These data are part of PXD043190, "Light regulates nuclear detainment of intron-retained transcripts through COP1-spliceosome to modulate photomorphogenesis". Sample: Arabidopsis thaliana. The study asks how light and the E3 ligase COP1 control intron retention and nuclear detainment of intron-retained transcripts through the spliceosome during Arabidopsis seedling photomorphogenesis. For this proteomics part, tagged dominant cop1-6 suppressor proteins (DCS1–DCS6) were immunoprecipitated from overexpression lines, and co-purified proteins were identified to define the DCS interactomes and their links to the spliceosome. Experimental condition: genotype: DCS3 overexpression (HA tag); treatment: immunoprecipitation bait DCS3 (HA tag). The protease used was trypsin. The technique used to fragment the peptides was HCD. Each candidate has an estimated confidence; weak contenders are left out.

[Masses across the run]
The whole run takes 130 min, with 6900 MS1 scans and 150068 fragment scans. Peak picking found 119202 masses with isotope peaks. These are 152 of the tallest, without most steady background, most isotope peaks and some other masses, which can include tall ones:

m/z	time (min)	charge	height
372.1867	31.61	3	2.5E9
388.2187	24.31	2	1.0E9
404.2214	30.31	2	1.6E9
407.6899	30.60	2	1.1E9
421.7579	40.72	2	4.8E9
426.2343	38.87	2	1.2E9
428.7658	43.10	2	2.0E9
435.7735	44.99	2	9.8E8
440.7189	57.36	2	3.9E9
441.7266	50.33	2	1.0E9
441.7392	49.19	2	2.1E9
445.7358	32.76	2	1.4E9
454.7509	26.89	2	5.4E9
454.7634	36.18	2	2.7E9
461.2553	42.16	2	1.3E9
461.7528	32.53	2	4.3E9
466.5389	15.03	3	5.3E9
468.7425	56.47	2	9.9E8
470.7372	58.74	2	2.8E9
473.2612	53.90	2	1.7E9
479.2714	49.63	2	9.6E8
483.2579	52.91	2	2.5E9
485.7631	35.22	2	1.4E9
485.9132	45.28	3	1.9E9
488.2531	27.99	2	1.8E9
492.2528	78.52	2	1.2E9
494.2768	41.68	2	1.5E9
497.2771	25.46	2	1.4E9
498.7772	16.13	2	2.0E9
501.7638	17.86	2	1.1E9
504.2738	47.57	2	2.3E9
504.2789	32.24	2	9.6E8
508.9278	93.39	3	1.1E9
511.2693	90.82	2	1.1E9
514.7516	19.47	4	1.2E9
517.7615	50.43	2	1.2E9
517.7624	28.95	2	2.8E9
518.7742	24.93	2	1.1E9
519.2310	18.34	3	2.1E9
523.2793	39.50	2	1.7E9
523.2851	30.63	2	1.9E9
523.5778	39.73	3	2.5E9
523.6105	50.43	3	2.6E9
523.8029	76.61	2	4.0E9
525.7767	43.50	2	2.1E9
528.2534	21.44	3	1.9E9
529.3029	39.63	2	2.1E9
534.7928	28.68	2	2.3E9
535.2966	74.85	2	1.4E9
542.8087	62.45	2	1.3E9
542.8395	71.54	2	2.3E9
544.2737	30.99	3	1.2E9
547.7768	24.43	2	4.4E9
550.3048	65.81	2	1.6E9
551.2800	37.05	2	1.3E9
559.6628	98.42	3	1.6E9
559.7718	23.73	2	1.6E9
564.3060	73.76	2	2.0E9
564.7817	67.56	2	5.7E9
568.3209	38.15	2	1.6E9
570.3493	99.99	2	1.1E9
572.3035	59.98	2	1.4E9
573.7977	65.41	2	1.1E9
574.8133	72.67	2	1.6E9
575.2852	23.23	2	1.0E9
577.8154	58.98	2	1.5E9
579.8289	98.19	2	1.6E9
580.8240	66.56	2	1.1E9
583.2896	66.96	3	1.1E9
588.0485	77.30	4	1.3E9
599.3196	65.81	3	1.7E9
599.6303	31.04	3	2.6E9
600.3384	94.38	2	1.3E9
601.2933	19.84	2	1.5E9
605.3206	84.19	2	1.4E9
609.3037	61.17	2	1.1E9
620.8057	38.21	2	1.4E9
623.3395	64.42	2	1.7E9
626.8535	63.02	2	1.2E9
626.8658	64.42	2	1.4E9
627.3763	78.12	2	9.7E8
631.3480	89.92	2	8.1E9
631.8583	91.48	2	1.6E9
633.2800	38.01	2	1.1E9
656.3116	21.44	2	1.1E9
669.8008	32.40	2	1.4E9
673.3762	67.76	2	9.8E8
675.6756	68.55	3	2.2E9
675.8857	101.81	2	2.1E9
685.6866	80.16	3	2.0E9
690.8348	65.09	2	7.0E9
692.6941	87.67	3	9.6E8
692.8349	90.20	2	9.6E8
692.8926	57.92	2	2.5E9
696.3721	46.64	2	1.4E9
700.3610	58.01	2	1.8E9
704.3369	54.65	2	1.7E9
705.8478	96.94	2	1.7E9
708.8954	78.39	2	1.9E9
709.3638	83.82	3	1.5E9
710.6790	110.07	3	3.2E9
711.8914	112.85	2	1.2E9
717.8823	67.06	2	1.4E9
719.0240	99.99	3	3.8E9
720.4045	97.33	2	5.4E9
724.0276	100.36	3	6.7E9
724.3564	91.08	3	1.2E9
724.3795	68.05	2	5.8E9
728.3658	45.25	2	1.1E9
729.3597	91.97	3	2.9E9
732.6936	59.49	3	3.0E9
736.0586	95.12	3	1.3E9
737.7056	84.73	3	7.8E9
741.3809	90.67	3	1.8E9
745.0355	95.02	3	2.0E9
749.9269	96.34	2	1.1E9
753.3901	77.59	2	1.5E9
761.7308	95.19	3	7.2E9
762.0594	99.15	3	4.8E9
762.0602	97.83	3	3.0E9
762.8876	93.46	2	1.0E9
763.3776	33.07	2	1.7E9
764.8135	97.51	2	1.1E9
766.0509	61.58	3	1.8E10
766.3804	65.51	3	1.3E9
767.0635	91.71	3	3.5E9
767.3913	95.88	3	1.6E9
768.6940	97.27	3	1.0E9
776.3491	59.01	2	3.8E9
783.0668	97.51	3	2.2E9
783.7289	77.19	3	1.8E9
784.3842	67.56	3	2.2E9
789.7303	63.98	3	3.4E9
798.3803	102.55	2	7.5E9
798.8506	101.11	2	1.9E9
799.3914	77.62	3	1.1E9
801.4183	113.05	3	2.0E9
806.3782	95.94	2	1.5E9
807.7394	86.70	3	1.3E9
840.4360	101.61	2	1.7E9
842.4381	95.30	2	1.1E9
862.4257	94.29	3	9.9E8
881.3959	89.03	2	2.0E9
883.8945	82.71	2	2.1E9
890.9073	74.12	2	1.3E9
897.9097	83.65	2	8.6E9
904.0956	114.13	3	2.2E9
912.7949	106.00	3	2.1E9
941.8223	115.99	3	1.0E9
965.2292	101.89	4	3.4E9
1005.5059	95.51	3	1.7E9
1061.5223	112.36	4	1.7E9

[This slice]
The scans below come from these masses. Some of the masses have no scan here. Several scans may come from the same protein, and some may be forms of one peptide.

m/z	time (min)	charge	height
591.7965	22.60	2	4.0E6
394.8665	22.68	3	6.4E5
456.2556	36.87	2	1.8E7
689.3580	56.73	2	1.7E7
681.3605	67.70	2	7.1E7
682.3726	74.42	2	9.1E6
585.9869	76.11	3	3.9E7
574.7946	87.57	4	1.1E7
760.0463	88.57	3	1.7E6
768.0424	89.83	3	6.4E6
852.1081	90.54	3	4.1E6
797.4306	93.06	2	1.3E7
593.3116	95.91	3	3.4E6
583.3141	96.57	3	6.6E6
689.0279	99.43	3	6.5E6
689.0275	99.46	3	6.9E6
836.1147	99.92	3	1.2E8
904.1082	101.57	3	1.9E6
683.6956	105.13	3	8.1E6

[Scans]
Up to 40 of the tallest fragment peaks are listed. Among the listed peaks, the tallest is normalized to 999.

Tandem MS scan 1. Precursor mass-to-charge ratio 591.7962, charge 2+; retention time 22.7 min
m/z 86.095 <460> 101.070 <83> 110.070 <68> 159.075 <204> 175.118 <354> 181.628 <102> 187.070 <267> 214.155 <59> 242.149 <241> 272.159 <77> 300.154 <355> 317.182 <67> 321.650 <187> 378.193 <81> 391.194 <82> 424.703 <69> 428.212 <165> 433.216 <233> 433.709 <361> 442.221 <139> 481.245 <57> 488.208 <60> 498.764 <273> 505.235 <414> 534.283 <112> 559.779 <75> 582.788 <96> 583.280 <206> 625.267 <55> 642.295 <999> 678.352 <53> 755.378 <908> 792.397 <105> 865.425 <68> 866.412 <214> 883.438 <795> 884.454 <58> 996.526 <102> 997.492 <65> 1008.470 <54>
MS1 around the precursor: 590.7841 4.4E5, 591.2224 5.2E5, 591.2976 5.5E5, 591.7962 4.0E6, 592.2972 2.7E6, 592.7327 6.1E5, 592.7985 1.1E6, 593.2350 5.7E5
Ranking:
1) DAIQLHNTDR (prob. 99%)
Assignments: [(86.10, "Imm-L/I"), (101.07, "Imm-Q"), (110.07, "Imm-H"), (159.08, "a2"), (175.12, "y1"), (187.07, "b2"), (214.16, "IQ-CO internal"), (242.15, "IQ internal"), (272.16, "a3"), (300.15, "b3"), (321.65, "y5++"), (378.19, "y6++"), (391.19, "y3"), (428.21, "b4"), (433.22, "y7-H2O++"), (433.71, "y7-NH3++"), (442.22, "y7++"), (488.21, "y4-NH3"), (498.76, "y8++"), (505.24, "y4"), (534.28, "y9++"), (582.79, "precursor-H2O++"), (583.28, "precursor-NH3++"), (625.27, "y5-NH3"), (642.30, "y5"), (678.35, "b6"), (755.38, "y6"), (792.40, "b7"), (865.43, "y7-H2O"), (866.41, "y7-NH3"), (883.44, "y7"), (996.53, "y8"), (1008.47, "b9")]

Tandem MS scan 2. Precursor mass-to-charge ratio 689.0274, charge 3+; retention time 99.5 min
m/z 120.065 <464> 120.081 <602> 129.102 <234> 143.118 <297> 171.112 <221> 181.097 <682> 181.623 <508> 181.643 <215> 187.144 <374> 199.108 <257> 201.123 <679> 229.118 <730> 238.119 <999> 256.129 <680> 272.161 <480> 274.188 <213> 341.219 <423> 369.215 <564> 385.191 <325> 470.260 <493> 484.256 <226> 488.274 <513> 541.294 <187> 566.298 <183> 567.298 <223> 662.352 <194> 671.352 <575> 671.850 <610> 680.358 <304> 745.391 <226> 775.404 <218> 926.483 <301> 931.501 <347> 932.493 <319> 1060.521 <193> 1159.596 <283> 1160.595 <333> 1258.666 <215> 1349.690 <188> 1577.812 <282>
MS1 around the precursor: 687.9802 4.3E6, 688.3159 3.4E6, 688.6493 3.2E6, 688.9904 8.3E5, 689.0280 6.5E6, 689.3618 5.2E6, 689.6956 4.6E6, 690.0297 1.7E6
Ranking:
1) VETGM[Oxidation]IKPGMVVTFAPTGLT (prob. 85%)
Assignments: [(120.07, "y1"), (120.08, "Imm-F"), (143.12, "GL-CO internal"), (171.11, "GL internal"), (181.10, "PT-H2O internal"), (199.11, "PT internal"), (201.12, "a2"), (229.12, "b2"), (238.12, "PTG-H2O internal"), (256.13, "PTG internal"), (272.16, "y3-H2O"), (369.22, "PTGL internal"), (385.19, "PGMV internal"), (470.26, "y5-H2O"), (488.27, "y5"), (541.29, "y6-H2O"), (671.35, "b13-H2O++"), (671.85, "b13-NH3++"), (680.36, "b13++"), (775.40, "b7"), (1060.52, "b10"), (1159.60, "b11"), (1160.60, "b11 iso1"), (1258.67, "b12"), (1577.81, "b15")]

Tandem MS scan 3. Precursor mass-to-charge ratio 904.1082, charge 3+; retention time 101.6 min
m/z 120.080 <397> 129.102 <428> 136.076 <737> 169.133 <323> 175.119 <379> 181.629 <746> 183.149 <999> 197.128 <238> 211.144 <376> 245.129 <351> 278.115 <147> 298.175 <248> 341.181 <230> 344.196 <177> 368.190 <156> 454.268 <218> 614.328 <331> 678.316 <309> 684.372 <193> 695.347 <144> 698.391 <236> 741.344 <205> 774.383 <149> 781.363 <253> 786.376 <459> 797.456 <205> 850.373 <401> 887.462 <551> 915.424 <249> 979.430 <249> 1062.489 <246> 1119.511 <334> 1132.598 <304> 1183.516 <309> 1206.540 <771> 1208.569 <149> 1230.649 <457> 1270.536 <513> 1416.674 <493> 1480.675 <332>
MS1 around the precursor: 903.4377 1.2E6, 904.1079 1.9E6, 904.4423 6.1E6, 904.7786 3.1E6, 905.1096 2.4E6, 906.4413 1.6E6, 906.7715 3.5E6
Ranking:
1) VGYNPDKIPFVPISGFEGDNM[Oxidation]IER (prob. 90%)
Assignments: [(120.08, "Imm-F"), (129.10, "a2"), (136.08, "Imm-Y"), (175.12, "y1"), (298.18, "PIS internal"), (341.18, "PDK internal"), (344.20, "PFV internal"), (454.27, "PDKI internal"), (614.33, "y5-CH4SO"), (678.32, "y5"), (698.39, "PDKIPF internal"), (774.38, "b7"), (781.36, "y14-H2O++"), (786.38, "y7-CH4SO"), (850.37, "y7"), (887.46, "b8"), (1062.49, "y9-CH4SO"), (1119.51, "y10-CH4SO"), (1183.52, "y10"), (1206.54, "y11-CH4SO"), (1230.65, "b11"), (1270.54, "y11"), (1416.67, "y13-CH4SO"), (1480.68, "y13")]

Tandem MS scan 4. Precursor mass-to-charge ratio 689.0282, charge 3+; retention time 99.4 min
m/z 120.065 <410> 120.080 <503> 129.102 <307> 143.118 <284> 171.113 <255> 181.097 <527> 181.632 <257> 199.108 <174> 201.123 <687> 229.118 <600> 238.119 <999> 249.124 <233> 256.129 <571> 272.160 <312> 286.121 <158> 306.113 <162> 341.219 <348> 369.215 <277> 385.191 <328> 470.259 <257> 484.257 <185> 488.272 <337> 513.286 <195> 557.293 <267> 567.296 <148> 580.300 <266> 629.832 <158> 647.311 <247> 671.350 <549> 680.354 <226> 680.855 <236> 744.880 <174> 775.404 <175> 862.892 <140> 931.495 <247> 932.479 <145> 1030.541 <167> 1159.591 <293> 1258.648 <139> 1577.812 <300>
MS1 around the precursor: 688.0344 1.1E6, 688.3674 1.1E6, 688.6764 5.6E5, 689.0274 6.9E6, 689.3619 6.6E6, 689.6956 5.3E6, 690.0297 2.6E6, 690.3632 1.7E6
The same precursor as scan 2 and at about the same time. The peaks in common include scan 2's b2, b7, b11, b12, b13++, b15, y1 and y5.
Ranking:
1) VETGM[Oxidation]IKPGMVVTFAPTGLT (prob. 90%)
Assignments: [(120.07, "y1"), (120.08, "Imm-F"), (143.12, "GL-CO internal"), (171.11, "GL internal"), (181.10, "PT-H2O internal"), (199.11, "PT internal"), (201.12, "a2"), (229.12, "b2"), (238.12, "PTG-H2O internal"), (249.12, "TF internal"), (256.13, "PTG internal"), (272.16, "y3-H2O"), (286.12, "PGM internal"), (306.11, "TGM[Oxidation] internal"), (369.22, "PTGL internal"), (385.19, "PGMV internal"), (470.26, "y5-H2O"), (484.26, "PGMVV internal"), (488.27, "y5"), (580.30, "b11++"), (629.83, "b12++"), (647.31, "b6"), (671.35, "b13-H2O++"), (680.35, "b13++"), (680.86, "b13++ iso1"), (744.88, "b14-H2O++"), (775.40, "b7"), (1159.59, "b11"), (1258.65, "b12"), (1577.81, "b15")]

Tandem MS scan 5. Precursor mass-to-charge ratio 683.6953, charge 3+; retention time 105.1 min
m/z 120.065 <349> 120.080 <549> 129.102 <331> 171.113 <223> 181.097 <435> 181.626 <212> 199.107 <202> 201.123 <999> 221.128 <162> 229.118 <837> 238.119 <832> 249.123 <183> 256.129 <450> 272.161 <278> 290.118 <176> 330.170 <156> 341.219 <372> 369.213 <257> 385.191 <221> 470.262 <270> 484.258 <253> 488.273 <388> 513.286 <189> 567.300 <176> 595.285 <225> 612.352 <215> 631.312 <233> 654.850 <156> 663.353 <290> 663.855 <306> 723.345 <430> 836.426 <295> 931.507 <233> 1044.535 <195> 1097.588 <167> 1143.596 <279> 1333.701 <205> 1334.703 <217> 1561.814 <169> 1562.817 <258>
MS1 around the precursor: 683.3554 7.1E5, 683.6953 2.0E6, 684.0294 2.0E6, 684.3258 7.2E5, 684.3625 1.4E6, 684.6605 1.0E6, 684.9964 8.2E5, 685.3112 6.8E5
Relative to scan 2, this peptide measures about 16.00 Da lighter. The peaks in common include that scan's b2, y1 and y5. Moved by the same mass: scan 2's b10 to 1044.54, b11 to 1143.60, b15 to 1561.81.
Ranking:
1) VETGMIKPGMVVTFAPTGLT (prob. 90%)
Assignments: [(120.07, "y1"), (120.08, "Imm-F"), (171.11, "GL internal"), (181.10, "PT-H2O internal"), (199.11, "PT internal"), (201.12, "a2"), (221.13, "TF-CO internal"), (229.12, "b2"), (238.12, "PTG-H2O internal"), (249.12, "TF internal"), (256.13, "PTG internal"), (272.16, "y3-H2O"), (290.12, "TGM internal"), (330.17, "b3"), (369.21, "PTGL internal"), (385.19, "PGMV internal"), (470.26, "y5-H2O"), (484.26, "PGMVV internal"), (488.27, "y5"), (631.31, "b6"), (663.35, "b13-H2O++"), (663.86, "b13-NH3++"), (1044.54, "b10"), (1143.60, "b11"), (1561.81, "b15"), (1562.82, "b15 iso1")]

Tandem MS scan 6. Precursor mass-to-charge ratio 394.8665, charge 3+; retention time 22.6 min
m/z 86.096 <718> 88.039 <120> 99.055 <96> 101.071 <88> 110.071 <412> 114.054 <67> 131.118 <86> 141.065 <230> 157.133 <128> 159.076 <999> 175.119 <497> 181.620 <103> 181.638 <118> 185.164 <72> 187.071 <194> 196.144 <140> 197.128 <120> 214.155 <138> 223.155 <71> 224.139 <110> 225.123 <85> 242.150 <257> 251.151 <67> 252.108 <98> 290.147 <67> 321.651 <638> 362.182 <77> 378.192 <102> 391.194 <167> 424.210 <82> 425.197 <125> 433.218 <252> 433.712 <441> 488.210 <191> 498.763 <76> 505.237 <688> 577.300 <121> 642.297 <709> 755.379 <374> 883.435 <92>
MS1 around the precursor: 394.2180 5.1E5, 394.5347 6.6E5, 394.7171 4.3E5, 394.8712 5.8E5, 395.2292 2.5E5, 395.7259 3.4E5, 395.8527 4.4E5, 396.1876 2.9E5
The same neutral mass as scan 1, in a different charge state and at about the same time. Shared peaks include scan 1's y3, y4, y5, y5++, y6, y6++, y7 and y8++.
Ranking:
1) DAIQLHNTDR (prob. 99%)
Assignments: [(86.10, "Imm-L/I"), (88.04, "a1"), (101.07, "Imm-Q"), (110.07, "Imm-H"), (159.08, "a2"), (175.12, "y1"), (187.07, "b2"), (214.16, "IQ-CO internal"), (223.16, "LH-CO internal"), (242.15, "IQ internal"), (251.15, "LH internal"), (252.11, "HN internal"), (290.15, "y2"), (321.65, "y5++"), (378.19, "y6++"), (391.19, "y3"), (433.22, "y7-H2O++"), (433.71, "y7-NH3++"), (488.21, "y4-NH3"), (498.76, "y8++"), (505.24, "y4"), (642.30, "y5"), (755.38, "y6"), (883.44, "y7")]

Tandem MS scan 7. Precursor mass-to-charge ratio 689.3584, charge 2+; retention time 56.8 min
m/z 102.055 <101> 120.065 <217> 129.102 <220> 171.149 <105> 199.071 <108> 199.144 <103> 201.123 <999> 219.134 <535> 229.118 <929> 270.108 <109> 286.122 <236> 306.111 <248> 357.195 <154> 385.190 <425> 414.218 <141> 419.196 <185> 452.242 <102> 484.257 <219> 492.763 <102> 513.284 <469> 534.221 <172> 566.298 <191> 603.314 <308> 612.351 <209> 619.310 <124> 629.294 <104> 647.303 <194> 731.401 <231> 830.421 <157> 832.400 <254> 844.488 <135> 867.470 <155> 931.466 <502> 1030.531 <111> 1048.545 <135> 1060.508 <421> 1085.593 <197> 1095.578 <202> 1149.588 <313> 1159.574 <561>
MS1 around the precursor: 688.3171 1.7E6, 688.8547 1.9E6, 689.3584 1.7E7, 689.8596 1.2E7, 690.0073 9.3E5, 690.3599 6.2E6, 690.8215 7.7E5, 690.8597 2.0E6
Against scan 2, this peptide measures about 687.36 Da lighter. Recurring here: scan 2's b2, b10, b11 and y1.
Ranking:
1) VETGM[Oxidation]IKPGMVVT (prob. 99%)
Assignments: [(102.06, "y1-H2O"), (120.07, "y1"), (171.15, "VV-CO internal"), (199.14, "VV internal"), (201.12, "a2"), (219.13, "y2"), (229.12, "b2"), (286.12, "PGM internal"), (306.11, "TGM[Oxidation] internal"), (357.20, "y7-H2O++"), (385.19, "PGMV internal"), (414.22, "KPGM internal"), (419.20, "TGM[Oxidation]I internal"), (484.26, "PGMVV internal"), (534.22, "b5"), (566.30, "y11-H2O++"), (603.31, "y6"), (619.31, "a6"), (629.29, "b6-H2O"), (647.30, "b6"), (731.40, "y7"), (844.49, "y8"), (1030.53, "y10-H2O"), (1048.55, "y10"), (1060.51, "b10"), (1085.59, "y11-CH4SO"), (1095.58, "b11-CH4SO"), (1149.59, "y11"), (1159.57, "b11")]

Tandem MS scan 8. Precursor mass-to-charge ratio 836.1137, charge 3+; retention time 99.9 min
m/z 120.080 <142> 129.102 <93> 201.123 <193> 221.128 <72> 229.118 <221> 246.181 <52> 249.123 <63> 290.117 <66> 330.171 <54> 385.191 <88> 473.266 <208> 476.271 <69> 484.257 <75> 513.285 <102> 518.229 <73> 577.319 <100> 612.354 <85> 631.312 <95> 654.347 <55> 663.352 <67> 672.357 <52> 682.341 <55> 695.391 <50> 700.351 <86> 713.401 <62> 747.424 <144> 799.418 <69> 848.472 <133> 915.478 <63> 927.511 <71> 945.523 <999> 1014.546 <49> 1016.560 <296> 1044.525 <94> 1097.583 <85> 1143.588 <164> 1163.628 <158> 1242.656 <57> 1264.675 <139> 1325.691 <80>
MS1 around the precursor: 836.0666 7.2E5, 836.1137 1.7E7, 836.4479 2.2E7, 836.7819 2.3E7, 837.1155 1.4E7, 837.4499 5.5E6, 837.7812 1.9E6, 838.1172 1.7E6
Against scan 5, this peptide measures about 457.26 Da heavier. Recurring here: that scan's b2, b6, b10 and b11. Moved by the same mass: that scan's y1 to 577.32 (y5 here), y5 to 945.52 (y9 here).
Ranking:
1) VETGMIKPGMVVTFAPTGLTTEVK (prob. 99%)
Assignments: [(120.08, "Imm-F"), (129.10, "y1-H2O"), (201.12, "a2"), (221.13, "TF-CO internal"), (229.12, "b2"), (246.18, "y2"), (249.12, "TF internal"), (290.12, "TGM internal"), (385.19, "PGMV internal"), (473.27, "y9++"), (476.27, "y4"), (484.26, "PGMVV internal"), (518.23, "b5"), (577.32, "y5"), (631.31, "b6"), (663.35, "b13-H2O++"), (672.36, "b13++"), (747.42, "y7"), (848.47, "y8"), (927.51, "y9-H2O"), (945.52, "y9"), (1016.56, "y10"), (1044.53, "b10"), (1143.59, "b11"), (1163.63, "y11"), (1242.66, "b12"), (1264.68, "y12"), (1325.69, "b13-H2O")]

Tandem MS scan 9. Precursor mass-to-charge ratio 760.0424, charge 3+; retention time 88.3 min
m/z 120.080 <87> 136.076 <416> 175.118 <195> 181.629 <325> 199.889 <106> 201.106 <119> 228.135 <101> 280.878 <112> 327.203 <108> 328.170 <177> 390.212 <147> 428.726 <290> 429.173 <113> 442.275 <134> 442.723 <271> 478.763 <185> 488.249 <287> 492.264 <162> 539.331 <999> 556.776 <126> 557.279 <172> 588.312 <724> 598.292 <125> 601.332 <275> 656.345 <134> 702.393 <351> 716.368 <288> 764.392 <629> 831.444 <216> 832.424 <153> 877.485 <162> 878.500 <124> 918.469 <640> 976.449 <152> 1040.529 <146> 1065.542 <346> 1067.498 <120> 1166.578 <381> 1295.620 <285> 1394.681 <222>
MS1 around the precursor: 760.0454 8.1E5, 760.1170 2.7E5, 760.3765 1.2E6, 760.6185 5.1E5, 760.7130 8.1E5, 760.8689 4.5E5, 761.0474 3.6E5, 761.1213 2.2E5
Ranking:
1) M[Oxidation]T[Dehydrated]PTKPMVVETFSEYPPLGR (prob. 35%)
2) M[Oxidation]TPT[Dehydrated]KPMVVETFSEYPPLGR (prob. 35%)
3) MT[Dehydrated]PTKPM[Oxidation]VVETFSEYPPLGR (prob. 10%)
The fragments leave the site open.
Assignments, assuming the first: [(120.08, "Imm-F"), (136.08, "Imm-Y"), (175.12, "y1"), (327.20, "PTK internal"), (328.17, "PMV internal"), (429.17, "b4"), (442.28, "y4"), (442.72, "b8++"), (492.26, "b9++"), (539.33, "y5"), (556.78, "b10++"), (557.28, "b5"), (598.29, "b11-H2O++"), (702.39, "y6"), (831.44, "y7"), (918.47, "y8"), (1065.54, "y9"), (1166.58, "y10"), (1295.62, "y11"), (1394.68, "y12")]

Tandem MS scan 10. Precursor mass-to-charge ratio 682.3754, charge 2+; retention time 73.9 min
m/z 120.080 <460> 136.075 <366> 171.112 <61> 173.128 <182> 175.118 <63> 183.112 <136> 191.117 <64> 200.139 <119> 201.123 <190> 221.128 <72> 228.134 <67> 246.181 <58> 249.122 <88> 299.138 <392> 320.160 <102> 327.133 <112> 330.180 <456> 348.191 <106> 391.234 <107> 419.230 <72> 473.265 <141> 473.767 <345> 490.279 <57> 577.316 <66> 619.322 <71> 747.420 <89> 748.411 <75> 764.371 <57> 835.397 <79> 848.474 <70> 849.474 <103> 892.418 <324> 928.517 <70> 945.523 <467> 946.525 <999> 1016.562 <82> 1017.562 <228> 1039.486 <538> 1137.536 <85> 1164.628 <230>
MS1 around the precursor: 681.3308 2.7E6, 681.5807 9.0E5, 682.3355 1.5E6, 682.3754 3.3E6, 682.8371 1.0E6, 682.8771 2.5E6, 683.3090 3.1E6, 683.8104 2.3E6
Relative to scan 8, this peptide measures about 1142.58 Da lighter. Shared peaks include scan 8's y2, y5, y7, y8, y9, y9++ and y10.
Ranking:
1) VTFAPTGLTTEVK (prob. 99%)
Assignments: [(120.08, "Imm-F"), (173.13, "a2"), (183.11, "b2-H2O"), (201.12, "b2"), (246.18, "y2"), (320.16, "TFA internal"), (330.18, "b3-H2O"), (348.19, "b3"), (391.23, "a4"), (419.23, "b4"), (473.27, "y9++"), (577.32, "y5"), (747.42, "y7"), (848.47, "y8"), (945.52, "y9"), (1016.56, "y10")]

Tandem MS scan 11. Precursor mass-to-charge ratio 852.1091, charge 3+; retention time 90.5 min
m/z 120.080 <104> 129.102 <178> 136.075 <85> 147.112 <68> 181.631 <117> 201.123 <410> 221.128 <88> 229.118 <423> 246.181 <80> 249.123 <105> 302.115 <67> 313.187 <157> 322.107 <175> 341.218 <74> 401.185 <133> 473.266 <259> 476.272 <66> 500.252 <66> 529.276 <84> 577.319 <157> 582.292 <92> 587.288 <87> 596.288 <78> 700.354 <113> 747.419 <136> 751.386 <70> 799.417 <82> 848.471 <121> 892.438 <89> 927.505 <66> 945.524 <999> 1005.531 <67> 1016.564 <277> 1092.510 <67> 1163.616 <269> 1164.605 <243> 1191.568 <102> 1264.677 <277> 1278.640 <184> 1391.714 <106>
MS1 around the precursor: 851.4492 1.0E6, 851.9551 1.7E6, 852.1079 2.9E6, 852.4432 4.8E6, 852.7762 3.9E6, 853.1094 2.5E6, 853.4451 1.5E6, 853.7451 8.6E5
Relative to scan 8, the neutral mass is about 47.99 Da heavier. The peaks in common include scan 8's y5, y7, y8, y9, y9++, y10, y11 and y12. Shifted by that mass: scan 8's b10 to 1092.51, b11 to 1191.57.
Ranking:
1) VETGM[Dioxidation]IKPGM[Oxidation]VVTFAPTGLTTEVK (prob. 70%)
2) VETGM[Dioxidation]IKP[Oxidation]GMVVTFAPTGLTTEVK (prob. 10%)
The fragments leave the site open.
Assignments, assuming the first: [(120.08, "Imm-F"), (129.10, "y1-H2O"), (147.11, "y1"), (201.12, "a2"), (221.13, "TF-CO internal"), (229.12, "b2"), (246.18, "y2"), (249.12, "TF internal"), (302.12, "PGM[Oxidation] internal"), (322.11, "TGM[Dioxidation] internal"), (401.19, "PGM[Oxidation]V internal"), (473.27, "y9++"), (476.27, "y4"), (500.25, "PGM[Oxidation]VV internal"), (577.32, "y5"), (587.29, "b11-H2O++"), (596.29, "b11++"), (747.42, "y7"), (848.47, "y8"), (927.51, "y9-H2O"), (945.52, "y9"), (1016.56, "y10"), (1092.51, "b10"), (1163.62, "y11"), (1191.57, "b11"), (1264.68, "y12"), (1391.71, "b13")]

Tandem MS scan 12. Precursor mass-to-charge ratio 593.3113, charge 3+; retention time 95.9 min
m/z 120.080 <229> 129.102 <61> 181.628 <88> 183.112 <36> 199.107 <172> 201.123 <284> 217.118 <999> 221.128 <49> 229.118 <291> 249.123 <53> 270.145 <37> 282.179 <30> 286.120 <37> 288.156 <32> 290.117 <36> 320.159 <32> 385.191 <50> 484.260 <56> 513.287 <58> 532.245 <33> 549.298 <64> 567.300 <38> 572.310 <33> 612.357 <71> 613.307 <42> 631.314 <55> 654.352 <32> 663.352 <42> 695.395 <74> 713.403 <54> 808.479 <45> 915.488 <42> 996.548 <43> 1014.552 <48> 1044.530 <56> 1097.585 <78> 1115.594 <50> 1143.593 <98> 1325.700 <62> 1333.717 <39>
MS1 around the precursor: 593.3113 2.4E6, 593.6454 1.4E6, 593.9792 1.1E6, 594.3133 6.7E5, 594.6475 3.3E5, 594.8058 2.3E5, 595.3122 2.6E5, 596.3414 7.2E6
Against scan 5, the neutral mass is about 271.15 Da lighter. The peaks in common include that scan's b2, b6, b10 and b11. Moved by the same mass: that scan's y5 to 217.12 (y2 here).
Ranking:
1) VETGMIKPGMVVTFAPT (prob. 90%)
Assignments: [(120.08, "Imm-F"), (199.11, "y2-H2O"), (201.12, "a2"), (217.12, "y2"), (221.13, "TF-CO internal"), (229.12, "b2"), (249.12, "TF internal"), (270.15, "y3-H2O"), (286.12, "PGM internal"), (288.16, "y3"), (290.12, "TGM internal"), (320.16, "TFA internal"), (385.19, "PGMV internal"), (484.26, "PGMVV internal"), (613.31, "b6-H2O"), (631.31, "b6"), (663.35, "b13-H2O++"), (1044.53, "b10"), (1115.59, "a11"), (1143.59, "b11"), (1325.70, "b13-H2O")]

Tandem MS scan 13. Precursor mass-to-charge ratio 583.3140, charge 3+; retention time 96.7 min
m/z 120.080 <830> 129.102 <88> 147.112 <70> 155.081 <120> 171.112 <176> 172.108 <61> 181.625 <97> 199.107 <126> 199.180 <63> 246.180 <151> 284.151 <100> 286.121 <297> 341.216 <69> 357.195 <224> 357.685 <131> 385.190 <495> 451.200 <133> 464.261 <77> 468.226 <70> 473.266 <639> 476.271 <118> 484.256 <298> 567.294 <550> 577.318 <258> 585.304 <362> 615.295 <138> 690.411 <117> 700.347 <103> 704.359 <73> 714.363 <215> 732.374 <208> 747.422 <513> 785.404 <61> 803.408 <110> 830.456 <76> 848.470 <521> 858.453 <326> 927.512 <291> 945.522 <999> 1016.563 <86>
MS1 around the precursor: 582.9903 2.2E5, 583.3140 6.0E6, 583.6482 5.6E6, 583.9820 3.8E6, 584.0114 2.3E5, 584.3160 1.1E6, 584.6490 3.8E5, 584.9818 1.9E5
Against scan 10, the neutral mass is about 384.18 Da heavier. The peaks in common include that scan's y2, y5, y7, y8, y9, y9++ and y10. Moved by the same mass: that scan's b2 to 585.30 (b6 here), b3 to 732.37 (b7 here), b4 to 803.41 (b8 here).
Ranking:
1) PGMVVTFAPTGLTTEVK (prob. 99%)
Assignments: [(120.08, "Imm-F"), (129.10, "y1-H2O"), (147.11, "y1"), (155.08, "b2"), (171.11, "GL internal"), (199.11, "PT internal"), (246.18, "y2"), (286.12, "b3"), (357.20, "a4"), (385.19, "b4"), (464.26, "y9-H2O++"), (473.27, "y9++"), (476.27, "y4"), (484.26, "b5"), (567.29, "b6-H2O"), (577.32, "y5"), (585.30, "b6"), (714.36, "b7-H2O"), (732.37, "b7"), (747.42, "y7"), (785.40, "b8-H2O"), (803.41, "b8"), (830.46, "y8-H2O"), (848.47, "y8"), (927.51, "y9-H2O"), (945.52, "y9"), (1016.56, "y10")]

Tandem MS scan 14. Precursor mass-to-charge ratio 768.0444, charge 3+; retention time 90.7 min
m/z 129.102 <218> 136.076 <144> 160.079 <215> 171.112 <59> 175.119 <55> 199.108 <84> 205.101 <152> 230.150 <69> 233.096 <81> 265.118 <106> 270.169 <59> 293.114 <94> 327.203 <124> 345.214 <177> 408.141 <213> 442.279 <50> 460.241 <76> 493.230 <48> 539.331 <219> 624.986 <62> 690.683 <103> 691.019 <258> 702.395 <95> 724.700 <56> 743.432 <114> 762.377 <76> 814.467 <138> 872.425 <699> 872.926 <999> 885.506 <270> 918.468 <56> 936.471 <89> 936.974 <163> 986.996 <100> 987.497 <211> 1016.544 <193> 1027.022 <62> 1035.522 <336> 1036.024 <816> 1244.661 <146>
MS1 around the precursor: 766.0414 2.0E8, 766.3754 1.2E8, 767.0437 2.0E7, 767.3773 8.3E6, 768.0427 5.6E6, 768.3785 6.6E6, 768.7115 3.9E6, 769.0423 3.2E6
Ranking:
1) MTPTKPMVVETFSEYPPLGR, carrying a sodium ion in place of a proton (+21.982 Da) at an undetermined site (prob. 40%)
Assignments: [(136.08, "Imm-Y"), (175.12, "y1"), (205.10, "a2"), (233.10, "b2"), (270.17, "y5++"), (327.20, "PTK internal"), (442.28, "y4"), (539.33, "y5"), (690.68, "y18+++"), (702.40, "y6"), (762.38, "precursor-NH3+++"), (872.43, "y15++"), (872.93, "y15++ iso1"), (918.47, "y8"), (936.47, "y16++"), (936.97, "y16++ iso1"), (987.00, "y17++"), (987.50, "y17++ iso1"), (1035.52, "y18++"), (1036.02, "y18++ iso1")]

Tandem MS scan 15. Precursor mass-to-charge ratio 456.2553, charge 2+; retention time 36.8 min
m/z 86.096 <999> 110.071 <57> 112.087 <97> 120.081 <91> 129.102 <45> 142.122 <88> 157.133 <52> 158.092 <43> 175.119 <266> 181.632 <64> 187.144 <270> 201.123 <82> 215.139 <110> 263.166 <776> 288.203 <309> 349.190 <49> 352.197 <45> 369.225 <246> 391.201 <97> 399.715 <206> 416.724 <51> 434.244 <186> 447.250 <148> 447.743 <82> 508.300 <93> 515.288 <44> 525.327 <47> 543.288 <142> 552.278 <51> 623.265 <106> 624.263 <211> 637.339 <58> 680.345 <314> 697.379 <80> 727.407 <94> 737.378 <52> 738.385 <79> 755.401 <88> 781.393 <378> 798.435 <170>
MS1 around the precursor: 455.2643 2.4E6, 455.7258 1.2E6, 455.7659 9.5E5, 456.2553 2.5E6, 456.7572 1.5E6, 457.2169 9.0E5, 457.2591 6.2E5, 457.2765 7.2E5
Ranking: not identified

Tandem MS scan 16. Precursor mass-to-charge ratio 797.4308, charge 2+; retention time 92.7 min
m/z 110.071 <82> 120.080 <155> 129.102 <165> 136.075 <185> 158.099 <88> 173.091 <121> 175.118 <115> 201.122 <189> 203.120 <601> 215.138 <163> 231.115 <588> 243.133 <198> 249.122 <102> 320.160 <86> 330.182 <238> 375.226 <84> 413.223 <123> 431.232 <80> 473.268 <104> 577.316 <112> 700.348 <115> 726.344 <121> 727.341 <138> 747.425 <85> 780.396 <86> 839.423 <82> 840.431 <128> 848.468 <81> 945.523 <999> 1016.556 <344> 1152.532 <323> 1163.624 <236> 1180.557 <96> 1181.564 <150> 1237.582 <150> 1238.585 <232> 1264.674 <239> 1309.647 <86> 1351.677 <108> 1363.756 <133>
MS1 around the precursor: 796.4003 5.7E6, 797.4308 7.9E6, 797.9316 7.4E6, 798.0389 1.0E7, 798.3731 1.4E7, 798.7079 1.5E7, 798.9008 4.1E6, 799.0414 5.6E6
Against scan 13, this peptide measures about 154.07 Da lighter. The peaks in common include scan 13's y5, y7, y8, y9, y9++ and y10. Moved by the same mass: scan 13's b4 to 231.12 (b2 here), b5 to 330.18 (b3 here), b6 to 431.23 (b4 here).
Ranking:
1) MVVTFAPTGLTTEVK (prob. 99%)
Assignments: [(120.08, "Imm-F"), (129.10, "y1-H2O"), (201.12, "VT internal"), (203.12, "a2"), (215.14, "LT internal"), (231.12, "b2"), (249.12, "TF internal"), (320.16, "TFA internal"), (330.18, "b3"), (375.23, "y3"), (413.22, "b4-H2O"), (431.23, "b4"), (473.27, "y9++"), (577.32, "y5"), (747.43, "y7"), (848.47, "y8"), (945.52, "y9"), (1016.56, "y10"), (1163.62, "y11"), (1264.67, "y12"), (1363.76, "y13")]

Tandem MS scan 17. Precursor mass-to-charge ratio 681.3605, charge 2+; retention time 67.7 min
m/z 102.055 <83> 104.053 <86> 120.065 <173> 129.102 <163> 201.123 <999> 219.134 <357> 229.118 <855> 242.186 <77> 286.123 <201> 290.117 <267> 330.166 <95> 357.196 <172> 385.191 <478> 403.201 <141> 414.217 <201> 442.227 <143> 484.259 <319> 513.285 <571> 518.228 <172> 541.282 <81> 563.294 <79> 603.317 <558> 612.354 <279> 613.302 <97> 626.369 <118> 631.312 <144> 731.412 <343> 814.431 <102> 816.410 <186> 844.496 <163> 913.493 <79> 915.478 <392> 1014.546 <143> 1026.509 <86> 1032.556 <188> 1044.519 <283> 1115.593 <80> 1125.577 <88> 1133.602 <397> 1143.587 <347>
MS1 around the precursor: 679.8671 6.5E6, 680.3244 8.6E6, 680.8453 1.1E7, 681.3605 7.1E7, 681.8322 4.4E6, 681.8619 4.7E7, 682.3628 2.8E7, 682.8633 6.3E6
Relative to scan 7, this peptide measures about 16.00 Da lighter. Recurring here: that scan's b2, y1, y2, y6, y7 and y8. Moved by the same mass: that scan's b5 to 518.23, b6 to 631.31, b10 to 1044.52, b11 to 1143.59, y10 to 1032.56.
Ranking:
1) VETGMIKPGMVVT (prob. 99%)
Assignments: [(102.06, "y1-H2O"), (104.05, "Imm-M"), (120.07, "y1"), (201.12, "a2"), (219.13, "y2"), (229.12, "b2"), (242.19, "IK internal"), (286.12, "PGM internal"), (290.12, "TGM internal"), (330.17, "b3"), (385.19, "PGMV internal"), (403.20, "TGMI internal"), (414.22, "KPGM internal"), (484.26, "PGMVV internal"), (518.23, "b5"), (563.29, "b11-H2O++"), (603.32, "y6"), (613.30, "b6-H2O"), (631.31, "b6"), (731.41, "y7"), (844.50, "y8"), (1014.55, "y10-H2O"), (1026.51, "b10-H2O"), (1032.56, "y10"), (1044.52, "b10"), (1115.59, "y11-H2O"), (1125.58, "b11-H2O"), (1133.60, "y11"), (1143.59, "b11")]

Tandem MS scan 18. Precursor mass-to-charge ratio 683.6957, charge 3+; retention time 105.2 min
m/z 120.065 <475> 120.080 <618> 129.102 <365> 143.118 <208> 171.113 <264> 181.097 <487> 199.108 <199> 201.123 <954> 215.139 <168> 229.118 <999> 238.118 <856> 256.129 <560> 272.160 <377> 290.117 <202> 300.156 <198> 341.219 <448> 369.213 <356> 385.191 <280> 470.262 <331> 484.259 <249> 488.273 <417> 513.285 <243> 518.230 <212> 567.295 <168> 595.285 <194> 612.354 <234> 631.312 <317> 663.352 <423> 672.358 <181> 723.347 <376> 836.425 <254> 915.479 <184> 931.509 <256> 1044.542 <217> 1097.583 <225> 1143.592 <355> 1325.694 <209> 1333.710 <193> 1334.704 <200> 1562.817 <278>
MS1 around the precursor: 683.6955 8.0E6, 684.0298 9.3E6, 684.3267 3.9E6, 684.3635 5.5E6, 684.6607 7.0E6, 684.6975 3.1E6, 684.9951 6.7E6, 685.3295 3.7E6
Same precursor as scan 5 and at about the same time. Shared peaks include that scan's b2, b6, b11, y1 and y5.
Ranking:
1) VETGMIKPGMVVTFAPTGLT (prob. 90%)
Assignments: [(120.07, "y1"), (120.08, "Imm-F"), (143.12, "GL-CO internal"), (171.11, "GL internal"), (181.10, "PT-H2O internal"), (199.11, "PT internal"), (201.12, "a2"), (215.14, "y2-H2O"), (229.12, "b2"), (238.12, "PTG-H2O internal"), (256.13, "PTG internal"), (272.16, "y3-H2O"), (290.12, "TGM internal"), (369.21, "PTGL internal"), (385.19, "PGMV internal"), (470.26, "y5-H2O"), (484.26, "PGMVV internal"), (488.27, "y5"), (518.23, "b5"), (631.31, "b6"), (663.35, "b13-H2O++"), (672.36, "b13++"), (1143.59, "b11"), (1325.69, "b13-H2O")]

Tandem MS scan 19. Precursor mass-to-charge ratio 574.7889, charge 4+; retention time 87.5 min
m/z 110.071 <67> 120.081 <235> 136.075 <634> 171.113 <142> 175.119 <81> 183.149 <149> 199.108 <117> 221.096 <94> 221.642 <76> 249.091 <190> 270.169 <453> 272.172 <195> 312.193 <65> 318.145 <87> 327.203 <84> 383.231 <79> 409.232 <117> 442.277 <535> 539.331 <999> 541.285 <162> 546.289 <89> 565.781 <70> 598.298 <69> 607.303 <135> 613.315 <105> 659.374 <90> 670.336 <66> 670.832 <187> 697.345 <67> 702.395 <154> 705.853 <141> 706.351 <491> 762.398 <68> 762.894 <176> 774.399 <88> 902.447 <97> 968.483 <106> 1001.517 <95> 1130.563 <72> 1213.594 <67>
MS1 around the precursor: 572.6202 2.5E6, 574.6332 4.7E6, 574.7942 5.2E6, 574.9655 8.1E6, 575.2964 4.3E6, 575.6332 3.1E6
Ranking:
1) M[Oxidation]TPTKPMVVETFSEYPPLGR (prob. 80%)
2) MTPTKPM[Oxidation]VVETFSEYPPLGR (prob. 5%)
The fragments leave the site open.
Assignments, assuming the first: [(120.08, "Imm-F"), (136.08, "Imm-Y"), (171.11, "LG internal"), (175.12, "y1"), (199.11, "TP internal"), (221.10, "a2"), (221.64, "y4++"), (249.09, "b2"), (270.17, "y5++"), (318.15, "a3"), (327.20, "PTK internal"), (442.28, "y4"), (539.33, "y5"), (565.78, "b10++"), (607.30, "b11-H2O++"), (702.40, "y6"), (902.45, "b8"), (1001.52, "b9"), (1130.56, "b10"), (1213.59, "b11-H2O")]

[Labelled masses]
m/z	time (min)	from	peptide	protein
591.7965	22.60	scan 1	DAIQLHNTDR	hypothetical protein (A0A7G2F3F2)
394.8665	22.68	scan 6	DAIQLHNTDR	hypothetical protein (A0A7G2F3F2)
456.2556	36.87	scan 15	unknown	-
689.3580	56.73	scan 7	VETGM[Oxidation]IKPGMVVT	A1
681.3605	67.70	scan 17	VETGMIKPGMVVT	A1
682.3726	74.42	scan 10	VTFAPTGLTTEVK	A1
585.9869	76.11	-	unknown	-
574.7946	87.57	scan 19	M[Oxidation]TPTKPMVVETFSEYPPLGR (site uncertain)	A1
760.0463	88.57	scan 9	M[Oxidation]T[Dehydrated]PTKPMVVETFSEYPPLGR (site uncertain)	A1
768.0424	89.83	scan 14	MTPTKPMVVETFSEYPPLGR + a sodium ion in place of a proton (+21.982 Da) (site open) (only a guess)	A1, if the peptide is right
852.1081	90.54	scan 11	VETGM[Dioxidation]IKPGM[Oxidation]VVTFAPTGLTTEVK (site uncertain)	A1
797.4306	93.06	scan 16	MVVTFAPTGLTTEVK	A1
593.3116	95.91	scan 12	VETGMIKPGMVVTFAPT	A1
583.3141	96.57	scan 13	PGMVVTFAPTGLTTEVK	A1
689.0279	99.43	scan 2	VETGM[Oxidation]IKPGMVVTFAPTGLT	A1
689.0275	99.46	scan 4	VETGM[Oxidation]IKPGMVVTFAPTGLT	A1
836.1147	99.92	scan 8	VETGMIKPGMVVTFAPTGLTTEVK	A1
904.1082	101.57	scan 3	VGYNPDKIPFVPISGFEGDNM[Oxidation]IER	A1
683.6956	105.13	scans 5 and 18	VETGMIKPGMVVTFAPTGLT	A1

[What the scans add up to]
- Scans 2, 3, 4, 5, 7, 8, 9, 10, 11, 12, 13, 16, 17, 18 and 19: 9 peptides of Elongation factor 1-alpha 1 (A1, P0DH99). These scans cover residues 181-204, 255-278 and 392-411 of its 449 residues. Scan 14 may belong here too.